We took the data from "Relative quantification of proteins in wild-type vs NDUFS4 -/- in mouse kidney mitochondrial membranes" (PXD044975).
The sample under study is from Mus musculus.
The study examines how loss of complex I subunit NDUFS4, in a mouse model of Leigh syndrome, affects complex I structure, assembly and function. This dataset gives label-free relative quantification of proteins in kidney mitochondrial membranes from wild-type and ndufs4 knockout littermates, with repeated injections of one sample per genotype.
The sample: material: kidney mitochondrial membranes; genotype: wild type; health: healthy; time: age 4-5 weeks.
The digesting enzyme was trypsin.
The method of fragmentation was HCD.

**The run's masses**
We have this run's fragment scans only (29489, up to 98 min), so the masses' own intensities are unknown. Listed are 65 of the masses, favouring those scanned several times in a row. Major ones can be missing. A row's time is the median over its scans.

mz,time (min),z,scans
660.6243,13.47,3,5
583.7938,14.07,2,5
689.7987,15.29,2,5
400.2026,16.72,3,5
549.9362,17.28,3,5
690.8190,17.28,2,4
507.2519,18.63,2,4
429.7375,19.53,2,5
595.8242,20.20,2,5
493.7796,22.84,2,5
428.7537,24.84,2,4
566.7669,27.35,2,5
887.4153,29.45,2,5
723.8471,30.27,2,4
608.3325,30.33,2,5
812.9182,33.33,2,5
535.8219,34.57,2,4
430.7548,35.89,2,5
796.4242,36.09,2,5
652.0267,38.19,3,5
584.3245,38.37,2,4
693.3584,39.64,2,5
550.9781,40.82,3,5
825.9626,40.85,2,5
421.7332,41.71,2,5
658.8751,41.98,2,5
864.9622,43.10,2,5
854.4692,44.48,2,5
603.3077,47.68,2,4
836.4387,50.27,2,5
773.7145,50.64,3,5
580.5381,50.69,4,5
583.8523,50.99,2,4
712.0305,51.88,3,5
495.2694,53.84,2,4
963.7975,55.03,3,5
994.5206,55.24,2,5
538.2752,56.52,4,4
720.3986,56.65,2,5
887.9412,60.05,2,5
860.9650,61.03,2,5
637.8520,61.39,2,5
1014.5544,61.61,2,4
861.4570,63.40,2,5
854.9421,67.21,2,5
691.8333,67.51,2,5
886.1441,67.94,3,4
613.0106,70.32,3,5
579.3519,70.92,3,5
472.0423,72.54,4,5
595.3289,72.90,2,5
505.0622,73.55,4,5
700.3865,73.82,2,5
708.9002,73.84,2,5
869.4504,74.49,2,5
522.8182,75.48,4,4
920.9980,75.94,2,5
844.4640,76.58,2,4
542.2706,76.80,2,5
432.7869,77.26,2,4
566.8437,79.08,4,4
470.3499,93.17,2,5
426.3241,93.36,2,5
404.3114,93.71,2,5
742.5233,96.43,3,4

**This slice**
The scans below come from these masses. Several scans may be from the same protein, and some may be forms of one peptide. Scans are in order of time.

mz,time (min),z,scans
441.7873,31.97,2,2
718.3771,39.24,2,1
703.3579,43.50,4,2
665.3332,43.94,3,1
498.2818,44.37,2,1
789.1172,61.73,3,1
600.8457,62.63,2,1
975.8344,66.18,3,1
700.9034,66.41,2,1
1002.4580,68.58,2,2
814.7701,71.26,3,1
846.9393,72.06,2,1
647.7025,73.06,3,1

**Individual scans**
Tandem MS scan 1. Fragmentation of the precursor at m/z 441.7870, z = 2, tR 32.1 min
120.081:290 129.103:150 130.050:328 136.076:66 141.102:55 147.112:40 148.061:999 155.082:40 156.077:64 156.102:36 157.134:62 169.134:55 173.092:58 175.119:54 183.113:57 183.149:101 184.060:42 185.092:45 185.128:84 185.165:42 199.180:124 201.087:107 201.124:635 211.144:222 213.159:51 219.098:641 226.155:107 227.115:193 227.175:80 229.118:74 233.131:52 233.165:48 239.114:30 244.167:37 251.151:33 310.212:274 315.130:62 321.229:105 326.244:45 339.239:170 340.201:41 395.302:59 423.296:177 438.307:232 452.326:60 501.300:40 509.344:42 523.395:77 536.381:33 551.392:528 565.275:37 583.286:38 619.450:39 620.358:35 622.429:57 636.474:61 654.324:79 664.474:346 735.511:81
Annotation: y1 = 148.06; y2 = 219.10; b2 = 226.16; b3 = 339.24; b4 = 438.31; b5 = 551.39; b6 = 664.47; b7 = 735.51; y1-18 = 130.05; y2-18 = 201.09; b3-18 = 321.23; b4-17^2 = 211.14; a5 = 523.40; int IA-28 = 157.13; int IA = 185.13; int LV-28 = 185.17; int II-28 = 199.18; int LV = 213.16; int II = 227.18; int PLV = 310.21; int LVI = 326.24; int PLVI = 423.30; int PLVII = 536.38
Possible peptides:
* KPLVIIAE (prob. 99%)
Source protein: 60 kDa heat shock protein, mitochondrial (Hspd1, P63038)

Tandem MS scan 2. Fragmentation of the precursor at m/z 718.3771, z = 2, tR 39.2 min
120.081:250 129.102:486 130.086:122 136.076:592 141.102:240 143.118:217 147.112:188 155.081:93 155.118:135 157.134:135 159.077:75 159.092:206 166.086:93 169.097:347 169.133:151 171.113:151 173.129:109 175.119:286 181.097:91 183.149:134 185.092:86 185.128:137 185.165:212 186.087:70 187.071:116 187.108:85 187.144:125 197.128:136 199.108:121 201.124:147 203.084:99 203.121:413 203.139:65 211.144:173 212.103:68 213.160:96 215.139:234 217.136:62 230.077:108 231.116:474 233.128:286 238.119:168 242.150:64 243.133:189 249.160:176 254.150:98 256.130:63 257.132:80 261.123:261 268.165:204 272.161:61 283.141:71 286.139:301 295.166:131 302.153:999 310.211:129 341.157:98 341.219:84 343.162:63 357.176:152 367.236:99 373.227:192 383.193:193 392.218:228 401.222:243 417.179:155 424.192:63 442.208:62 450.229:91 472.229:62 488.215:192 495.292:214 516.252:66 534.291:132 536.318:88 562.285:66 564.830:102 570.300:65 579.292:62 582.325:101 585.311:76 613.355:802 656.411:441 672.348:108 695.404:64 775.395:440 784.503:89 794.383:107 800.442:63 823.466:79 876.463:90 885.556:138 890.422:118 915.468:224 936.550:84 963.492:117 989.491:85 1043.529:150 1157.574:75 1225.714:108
Annotation: y2 = 295.17; y3 = 392.22; b3 = 472.23; b4 = 585.31; b5 = 672.35; b6 = 800.44; b7 = 915.47; b8 = 1043.53; b9-17^2 = 562.29; immonium Y = 136.08; immonium W = 159.09
Possible peptides:
* RWELSKDQPYL with an M+1 precursor (prob. 75%)
Source protein: NADH dehydrogenase [ubiquinone] 1 alpha subcomplex subunit 7 (Ndufa7, Q9Z1P6), if the peptide is right

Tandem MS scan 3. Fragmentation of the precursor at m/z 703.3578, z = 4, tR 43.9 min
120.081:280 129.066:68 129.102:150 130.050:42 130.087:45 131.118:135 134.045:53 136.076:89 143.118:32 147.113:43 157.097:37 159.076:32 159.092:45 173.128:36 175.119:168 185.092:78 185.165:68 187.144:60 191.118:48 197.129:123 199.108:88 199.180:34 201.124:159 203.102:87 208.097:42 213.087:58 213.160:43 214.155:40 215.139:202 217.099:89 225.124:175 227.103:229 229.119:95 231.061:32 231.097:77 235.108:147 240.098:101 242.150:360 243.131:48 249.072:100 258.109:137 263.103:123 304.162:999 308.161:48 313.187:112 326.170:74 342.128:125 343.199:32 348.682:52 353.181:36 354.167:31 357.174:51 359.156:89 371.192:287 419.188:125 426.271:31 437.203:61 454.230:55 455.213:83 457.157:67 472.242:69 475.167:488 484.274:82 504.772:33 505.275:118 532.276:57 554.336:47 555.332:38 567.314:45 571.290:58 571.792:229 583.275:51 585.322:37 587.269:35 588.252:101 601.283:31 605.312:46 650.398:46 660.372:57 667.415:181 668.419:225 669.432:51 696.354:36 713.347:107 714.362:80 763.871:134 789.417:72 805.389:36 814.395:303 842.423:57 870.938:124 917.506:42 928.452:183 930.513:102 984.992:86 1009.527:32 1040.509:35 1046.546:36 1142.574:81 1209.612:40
Annotation: y1 = 175.12; y2 = 304.16; y3 = 419.19; y4 = 532.28; y5 = 660.37; y6 = 789.42; y7 = 917.51; y8 = 1046.55; y9 = 1209.61; y9^2 = 605.31; y11^2 = 713.35; y12^2 = 763.87; y13^2 = 814.40; y14^2 = 870.94; y15^2 = 928.45; y16^2 = 984.99; b2 = 242.15; b3 = 371.19; b4 = 484.27; b5 = 585.32; b6 = 714.36; b7 = 842.42; y13-18^2 = 805.39; y17-17^2 = 1040.51; b2-17 = 225.12; b3-18 = 353.18; b3-17 = 354.17; b5-18 = 567.31; b6-18 = 696.35; a2 = 214.16; a3 = 343.20; int QLD = 357.17; int TEQ = 359.16; int QEIT = 472.24; immonium Y = 136.08
Possible peptides:
* IQEITEQLDITTSEYEKEKLN[Deamidated]ER (prob. 90%)
Source protein: 60 kDa heat shock protein, mitochondrial (Hspd1, P63038)

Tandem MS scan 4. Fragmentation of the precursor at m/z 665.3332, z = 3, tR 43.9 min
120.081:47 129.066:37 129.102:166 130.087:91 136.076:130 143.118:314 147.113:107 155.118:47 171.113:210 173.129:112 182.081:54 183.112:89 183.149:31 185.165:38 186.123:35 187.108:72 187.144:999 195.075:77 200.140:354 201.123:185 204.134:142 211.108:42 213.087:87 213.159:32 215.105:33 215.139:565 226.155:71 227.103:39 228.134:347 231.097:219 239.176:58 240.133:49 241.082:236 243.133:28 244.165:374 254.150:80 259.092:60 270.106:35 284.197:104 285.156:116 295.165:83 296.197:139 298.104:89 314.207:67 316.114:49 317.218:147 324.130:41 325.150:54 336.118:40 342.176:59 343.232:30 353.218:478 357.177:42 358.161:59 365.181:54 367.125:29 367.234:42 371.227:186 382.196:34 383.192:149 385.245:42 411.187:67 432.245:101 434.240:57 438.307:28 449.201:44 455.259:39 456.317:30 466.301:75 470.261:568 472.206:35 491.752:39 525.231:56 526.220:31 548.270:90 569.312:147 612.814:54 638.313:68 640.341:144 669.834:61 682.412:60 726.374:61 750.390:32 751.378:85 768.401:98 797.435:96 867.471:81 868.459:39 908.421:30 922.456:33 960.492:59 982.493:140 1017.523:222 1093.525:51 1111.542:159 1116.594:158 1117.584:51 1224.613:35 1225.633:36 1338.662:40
Annotation: y1 = 147.11; y2 = 204.13; y3 = 317.22; y4 = 432.25; y5 = 569.31; y5^2 = 285.16; y6 = 640.34; y7 = 768.40; y8 = 867.47; y8^2 = 434.24; y9 = 982.49; y9^2 = 491.75; y10 = 1111.54; y11 = 1224.61; y11^2 = 612.81; y12 = 1338.66; y12^2 = 669.83; y13^2 = 726.37; y16^2 = 868.46; b2 = 259.09; b3 = 316.11; y1-18 = 129.10; y1-17 = 130.09; y2-18 = 186.12; y2-17 = 187.11; y7-18 = 750.39; y7-17 = 751.38; y10-18 = 1093.53; b2-18 = 241.08; b3-18 = 298.10; b4-18 = 411.19; b5-18 = 525.23; b5-17 = 526.22; b6-18 = 638.31; a2 = 231.10; int AHD = 324.13; int NLN = 342.18; int NLE = 357.18; int LED = 358.16; int LNLN = 455.26; int LNLE = 470.26; int NLED = 472.21
Possible peptides:
* EEGLNLNLEDVQAHDLGK (prob. 99%)
Source protein: 60 kDa heat shock protein, mitochondrial (Hspd1, P63038)

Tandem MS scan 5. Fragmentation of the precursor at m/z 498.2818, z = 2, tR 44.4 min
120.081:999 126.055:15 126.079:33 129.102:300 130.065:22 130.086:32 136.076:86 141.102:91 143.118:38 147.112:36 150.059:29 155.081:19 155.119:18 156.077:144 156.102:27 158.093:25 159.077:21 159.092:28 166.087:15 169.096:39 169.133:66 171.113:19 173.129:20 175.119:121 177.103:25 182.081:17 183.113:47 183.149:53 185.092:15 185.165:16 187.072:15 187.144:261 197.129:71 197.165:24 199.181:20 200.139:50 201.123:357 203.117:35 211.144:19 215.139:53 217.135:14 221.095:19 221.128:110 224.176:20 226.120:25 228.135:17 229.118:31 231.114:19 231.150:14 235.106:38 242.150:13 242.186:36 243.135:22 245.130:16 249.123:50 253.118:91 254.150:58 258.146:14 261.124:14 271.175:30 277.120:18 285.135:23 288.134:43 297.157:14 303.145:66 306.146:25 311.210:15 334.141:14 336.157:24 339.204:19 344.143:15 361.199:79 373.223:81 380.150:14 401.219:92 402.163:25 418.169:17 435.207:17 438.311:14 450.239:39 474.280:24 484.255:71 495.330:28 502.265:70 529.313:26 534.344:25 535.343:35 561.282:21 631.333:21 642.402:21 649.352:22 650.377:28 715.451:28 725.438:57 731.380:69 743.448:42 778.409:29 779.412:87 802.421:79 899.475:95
Annotation: y2 = 253.12; b2 = 242.19; b4 = 438.31; b5 = 495.33; b6 = 642.40; b7 = 743.45; y2-18 = 235.11; y3-18 = 336.16; b2-18 = 224.18; b4-17^2 = 211.14; b7-18 = 725.44; a7 = 715.45; int PVG = 254.15; int GFT-18 = 288.13; int GFT = 306.15; int PVGF = 401.22; int PVGFT = 502.27; immonium F = 120.08
Possible peptides:
* KLPVGFTFS (prob. 60%)
Source protein: Hexokinase-1 (Hk1, P17710), if the peptide is right

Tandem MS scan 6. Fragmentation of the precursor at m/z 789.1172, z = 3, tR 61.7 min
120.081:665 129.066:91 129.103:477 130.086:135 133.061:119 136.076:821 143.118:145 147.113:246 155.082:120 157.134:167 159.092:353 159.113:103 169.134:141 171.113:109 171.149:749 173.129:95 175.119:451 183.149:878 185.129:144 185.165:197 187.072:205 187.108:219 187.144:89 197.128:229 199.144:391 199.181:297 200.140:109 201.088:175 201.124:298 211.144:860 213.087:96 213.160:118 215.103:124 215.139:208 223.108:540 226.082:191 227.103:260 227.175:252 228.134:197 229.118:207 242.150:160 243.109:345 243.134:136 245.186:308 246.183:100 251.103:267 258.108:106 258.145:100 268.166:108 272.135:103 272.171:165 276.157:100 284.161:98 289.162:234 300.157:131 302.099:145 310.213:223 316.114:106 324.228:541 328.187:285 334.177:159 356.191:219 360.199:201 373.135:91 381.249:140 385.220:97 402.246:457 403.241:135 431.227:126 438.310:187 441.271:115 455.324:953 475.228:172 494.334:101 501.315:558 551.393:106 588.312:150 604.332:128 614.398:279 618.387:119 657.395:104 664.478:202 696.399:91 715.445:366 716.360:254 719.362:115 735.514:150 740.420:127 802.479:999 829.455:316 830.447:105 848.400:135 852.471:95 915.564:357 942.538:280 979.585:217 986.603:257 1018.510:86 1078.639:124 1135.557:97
Compared with scan 1, this peptide measures about 1482.77 Da heavier. Shared peaks include that scan's b4, b5, b6 and b7.
Annotation: y1 = 175.12; y2 = 289.16; y3 = 402.25; y4 = 501.32; y5 = 614.40; y6 = 715.45; y7 = 802.48; y8 = 915.56; y9 = 986.60; b4 = 438.31; b5 = 551.39; b6 = 664.48; b7 = 735.51; b9 = 979.59; y2-17 = 272.14; y3-17 = 385.22; b4-17^2 = 211.14; b6-17^2 = 324.23; int GEA = 258.11; int DGE = 302.10; int PLV = 310.21; int AED = 316.11; int DGEA = 373.14
Possible peptides:
* KPLVIIAEDVDGEALSTLVLNR (prob. 99%)
Source protein: 60 kDa heat shock protein, mitochondrial (Hspd1, P63038)

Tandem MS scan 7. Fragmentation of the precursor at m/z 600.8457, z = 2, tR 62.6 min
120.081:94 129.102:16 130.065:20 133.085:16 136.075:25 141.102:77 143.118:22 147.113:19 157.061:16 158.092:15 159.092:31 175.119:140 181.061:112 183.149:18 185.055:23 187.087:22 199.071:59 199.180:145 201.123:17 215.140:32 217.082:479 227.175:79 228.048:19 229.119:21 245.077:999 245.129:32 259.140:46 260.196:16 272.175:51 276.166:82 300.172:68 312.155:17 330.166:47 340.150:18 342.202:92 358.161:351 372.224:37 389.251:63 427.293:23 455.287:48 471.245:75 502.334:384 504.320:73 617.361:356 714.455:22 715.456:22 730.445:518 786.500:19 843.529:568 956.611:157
Annotation: y1 = 175.12; y2 = 276.17; y3 = 389.25; y4 = 502.33; y5 = 617.36; y6 = 730.45; y7 = 843.53; y8 = 956.61; b2 = 245.08; b3 = 358.16; b4 = 471.25; y1-17 = 158.09; y2-17 = 259.14; y3-17 = 372.22; b3-18 = 340.15; a2 = 217.08; a3 = 330.17; int IL-28 = 199.18; int ID-28 = 201.12; int LT = 215.14; int IL = 227.18; int ID = 229.12; int LID = 342.20; int ILID = 455.29
Possible peptides:
* DEILIDILTR (prob. 99%)
Source protein: Hexokinase-1 (Hk1, P17710)

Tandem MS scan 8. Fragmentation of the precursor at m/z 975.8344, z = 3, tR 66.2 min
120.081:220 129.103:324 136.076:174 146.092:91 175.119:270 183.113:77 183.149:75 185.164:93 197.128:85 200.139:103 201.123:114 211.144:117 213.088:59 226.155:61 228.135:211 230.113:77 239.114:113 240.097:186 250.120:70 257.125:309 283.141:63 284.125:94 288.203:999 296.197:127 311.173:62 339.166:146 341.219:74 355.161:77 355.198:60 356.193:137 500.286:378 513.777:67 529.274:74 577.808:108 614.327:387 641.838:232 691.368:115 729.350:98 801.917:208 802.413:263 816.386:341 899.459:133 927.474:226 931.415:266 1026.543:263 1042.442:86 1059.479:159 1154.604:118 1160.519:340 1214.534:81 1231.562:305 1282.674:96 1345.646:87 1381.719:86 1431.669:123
Annotation: y1 = 175.12; y2 = 288.20; y4 = 500.29; y5 = 614.33; y6 = 729.35; y7 = 816.39; y8 = 931.42; y9 = 1059.48; y10 = 1160.52; y11 = 1231.56; y13 = 1431.67; b2 = 226.16; b8 = 927.47; b9 = 1026.54; b9^2 = 513.78; b10 = 1154.60; b10^2 = 577.81; b11 = 1282.67; b11^2 = 641.84; b12 = 1381.72; b12^2 = 691.37; y9-17 = 1042.44; y11-17 = 1214.53; int LS-18 = 183.11; int VQ-28 = 200.14; int LS = 201.12; int PD = 213.09; int VQ = 228.14; int TQ = 230.11; int QQ = 257.13; int LVQ = 341.22; int VQQ = 356.19
Possible peptides:
* KPTETQELVQQVLSLATQDSDNPDLR (prob. 99%)
Source protein: AP-1 complex subunit beta-1 (Ap1b1, O35643)

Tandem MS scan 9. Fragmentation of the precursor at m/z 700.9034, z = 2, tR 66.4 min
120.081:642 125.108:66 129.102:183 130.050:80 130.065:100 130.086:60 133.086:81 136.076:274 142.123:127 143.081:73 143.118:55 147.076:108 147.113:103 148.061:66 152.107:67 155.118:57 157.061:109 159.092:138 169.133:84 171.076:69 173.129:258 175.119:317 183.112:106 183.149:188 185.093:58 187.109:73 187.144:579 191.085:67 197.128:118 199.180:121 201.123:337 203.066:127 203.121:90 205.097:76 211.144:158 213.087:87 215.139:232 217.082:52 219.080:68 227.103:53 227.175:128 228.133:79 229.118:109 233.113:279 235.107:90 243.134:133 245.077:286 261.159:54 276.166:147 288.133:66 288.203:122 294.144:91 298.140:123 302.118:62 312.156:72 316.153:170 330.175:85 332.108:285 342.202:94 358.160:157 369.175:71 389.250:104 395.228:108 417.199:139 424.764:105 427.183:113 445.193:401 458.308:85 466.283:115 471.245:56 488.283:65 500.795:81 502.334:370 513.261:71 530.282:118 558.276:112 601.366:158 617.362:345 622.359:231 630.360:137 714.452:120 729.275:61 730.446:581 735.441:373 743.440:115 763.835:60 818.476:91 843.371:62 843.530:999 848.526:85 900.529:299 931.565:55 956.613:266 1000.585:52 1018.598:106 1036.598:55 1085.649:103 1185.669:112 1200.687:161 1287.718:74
Compared with scan 7, this peptide measures about 200.12 Da heavier. The peaks in common include scan 7's y1, y2, y3, y4, y5, y6, y7 and y8. Shifted by that mass: scan 7's b2 to 445.19 (b4 here), b3 to 558.28 (b5 here).
Annotation: y1 = 175.12; y2 = 276.17; y3 = 389.25; y4 = 502.33; y5 = 617.36; y6 = 730.45; y7 = 843.53; y8 = 956.61; y9 = 1085.65; y10 = 1200.69; y11 = 1287.72; b2 = 201.12; b3 = 316.15; b4 = 445.19; b5 = 558.28; b2-18 = 183.11; b3-18 = 298.14; b4-18 = 427.18; a2 = 173.13; a4 = 417.20; a5 = 530.28; int SDE = 332.11; int LID = 342.20; int DEI = 358.16; int DEIL = 471.25
Possible peptides:
* LSDEILIDILTR (prob. 99%)
Source protein: Hexokinase-1 (Hk1, P17710)

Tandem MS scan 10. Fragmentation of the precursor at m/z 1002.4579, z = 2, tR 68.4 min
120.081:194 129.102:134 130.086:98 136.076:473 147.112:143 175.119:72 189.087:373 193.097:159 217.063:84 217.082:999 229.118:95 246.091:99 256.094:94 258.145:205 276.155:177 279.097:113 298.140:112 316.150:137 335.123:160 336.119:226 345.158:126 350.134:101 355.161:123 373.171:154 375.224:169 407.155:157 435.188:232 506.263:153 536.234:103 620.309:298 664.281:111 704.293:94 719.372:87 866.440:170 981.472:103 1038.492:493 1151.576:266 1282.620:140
Annotation: y1 = 147.11; y2 = 276.16; y3 = 375.22; y4 = 506.26; y5 = 620.31; y6 = 719.37; y7 = 866.44; y8 = 981.47; y9 = 1038.49; y10 = 1151.58; y11 = 1282.62; b2 = 217.08; b3 = 316.15; b4 = 373.17; b5 = 536.23; y1-18 = 129.10; y1-17 = 130.09; y2-18 = 258.15; b3-18 = 298.14; b4-18 = 355.16; b7-18 = 704.29; a2 = 189.09; int EV = 229.12; int NM = 246.09; int YD = 279.10; int GYD = 336.12; int VNM = 345.16; int YDA = 350.13; int GYDA = 407.16; int VGYD = 435.19; immonium F = 120.08; immonium Y = 136.08
Possible peptides:
* SEVGYDAMLGDFVNMVEK (prob. 99%)
Source protein: 60 kDa heat shock protein, mitochondrial (Hspd1, P63038)

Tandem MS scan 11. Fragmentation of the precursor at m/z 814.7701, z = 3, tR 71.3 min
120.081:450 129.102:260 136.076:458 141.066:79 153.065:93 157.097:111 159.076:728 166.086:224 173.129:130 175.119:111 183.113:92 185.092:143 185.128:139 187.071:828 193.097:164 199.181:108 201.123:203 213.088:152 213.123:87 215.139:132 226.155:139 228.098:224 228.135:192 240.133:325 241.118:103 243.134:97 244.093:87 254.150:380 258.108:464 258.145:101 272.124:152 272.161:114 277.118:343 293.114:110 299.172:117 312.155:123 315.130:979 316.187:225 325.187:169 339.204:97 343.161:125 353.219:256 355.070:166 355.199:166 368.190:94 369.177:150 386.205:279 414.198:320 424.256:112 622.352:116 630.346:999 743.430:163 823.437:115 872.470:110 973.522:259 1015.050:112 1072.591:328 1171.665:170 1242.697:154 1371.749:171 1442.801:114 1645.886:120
Annotation: y5 = 630.35; y6 = 743.43; y7 = 872.47; y8 = 973.52; y9 = 1072.59; y10 = 1171.67; y11 = 1242.70; y12 = 1371.75; y19^2 = 1015.05; b2 = 187.07; b3 = 258.11; b4 = 315.13; b5 = 414.20; y1-18 = 129.10; y2-18 = 258.15; a2 = 159.08; a5 = 386.21; int GV = 157.10; int SL-28 = 173.13; int SL-18 = 183.11; int SL = 201.12; int LT = 215.14; int PK = 226.16; int AGV = 228.14; int EI = 243.13; int ASL-18 = 254.15; int AEA = 272.12; int ASL = 272.16; int AAGV = 299.17; int LTT = 316.19; int PKE = 355.20
Possible peptides:
* DAAGVASLLTTAEAVVTEIPKEEK (prob. 99%)
Source protein: 60 kDa heat shock protein, mitochondrial (Hspd1, P63038)

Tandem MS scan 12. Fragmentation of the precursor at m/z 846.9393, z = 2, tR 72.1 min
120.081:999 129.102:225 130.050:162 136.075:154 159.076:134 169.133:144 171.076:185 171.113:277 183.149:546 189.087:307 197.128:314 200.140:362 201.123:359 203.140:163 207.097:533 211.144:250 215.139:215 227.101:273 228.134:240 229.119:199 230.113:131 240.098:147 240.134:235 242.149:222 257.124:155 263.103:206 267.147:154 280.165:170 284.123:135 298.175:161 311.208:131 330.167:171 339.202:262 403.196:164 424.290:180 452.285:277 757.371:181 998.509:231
Annotation: y2 = 207.10; b2 = 171.11; b3 = 242.15; b4 = 339.20; b5 = 452.29; b11 = 998.51; y2-18 = 189.09; a4 = 311.21; a5 = 424.29; int PIS-18 = 280.17; int PIS = 298.18; int DLT = 330.17; immonium F = 120.08
Possible peptides:
* LGAPISSGLSDLFDLTS (prob. 85%)
Source protein: AP-1 complex subunit beta-1 (Ap1b1, O35643)

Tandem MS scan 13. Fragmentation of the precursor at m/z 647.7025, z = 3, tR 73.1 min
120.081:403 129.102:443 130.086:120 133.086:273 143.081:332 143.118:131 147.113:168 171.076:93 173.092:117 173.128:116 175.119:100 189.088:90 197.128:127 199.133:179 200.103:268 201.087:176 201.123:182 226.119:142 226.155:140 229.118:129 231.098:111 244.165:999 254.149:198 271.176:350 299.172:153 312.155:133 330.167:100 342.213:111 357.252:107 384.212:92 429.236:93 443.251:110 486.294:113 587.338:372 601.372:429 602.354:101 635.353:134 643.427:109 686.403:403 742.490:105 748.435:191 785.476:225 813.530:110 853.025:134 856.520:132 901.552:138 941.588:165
Annotation: y1 = 147.11; y2 = 244.17; y3 = 357.25; y4 = 486.29; y5 = 587.34; y6 = 686.40; y7 = 785.48; y8 = 856.52; b2 = 143.08; b3 = 200.10; b4 = 299.17; y1-18 = 129.10; y1-17 = 130.09; y2-18 = 226.16; a4 = 271.18; int VTE-18 = 312.16; int VTE = 330.17; int VVTE = 429.24; int VTEI = 443.25
Possible peptides:
* AAGVASLLTTAEAVVTEIPK (prob. 99%)
Source protein: 60 kDa heat shock protein, mitochondrial (Hspd1, P63038)

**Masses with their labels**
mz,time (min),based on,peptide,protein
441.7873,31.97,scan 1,KPLVIIAE,Hspd1
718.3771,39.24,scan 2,RWELSKDQPYL with an M+1 precursor (uncertain),"Ndufa7, if the peptide is right"
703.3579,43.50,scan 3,IQEITEQLDITTSEYEKEKLN[Deamidated]ER,Hspd1
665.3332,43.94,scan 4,EEGLNLNLEDVQAHDLGK,Hspd1
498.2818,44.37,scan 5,KLPVGFTFS (uncertain),"Hk1, if the peptide is right"
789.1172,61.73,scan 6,KPLVIIAEDVDGEALSTLVLNR,Hspd1
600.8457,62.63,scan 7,DEILIDILTR,Hk1
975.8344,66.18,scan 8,KPTETQELVQQVLSLATQDSDNPDLR,Ap1b1
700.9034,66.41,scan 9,LSDEILIDILTR,Hk1
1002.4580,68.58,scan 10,SEVGYDAMLGDFVNMVEK,Hspd1
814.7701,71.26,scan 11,DAAGVASLLTTAEAVVTEIPKEEK,Hspd1
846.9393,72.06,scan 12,LGAPISSGLSDLFDLTS,Ap1b1
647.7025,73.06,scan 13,AAGVASLLTTAEAVVTEIPK,Hspd1

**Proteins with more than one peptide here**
- Scans 1, 3, 4, 6, 10, 11 and 13: 7 peptides of 60 kDa heat shock protein, mitochondrial (Hspd1, P63038). These scans cover residues 269-290, 327-344, 371-393, 499-516 and 531-554 of its 573 residues.
- Scans 7 and 9: 2 peptides of Hexokinase-1 (Hk1, P17710). These scans cover residues 87-98 of its 974 residues. Scan 5 may belong here too.
- Scans 8 and 12: 2 peptides of AP-1 complex subunit beta-1 (Ap1b1, O35643). These scans cover residues 495-520 and 688-704 of its 943 residues.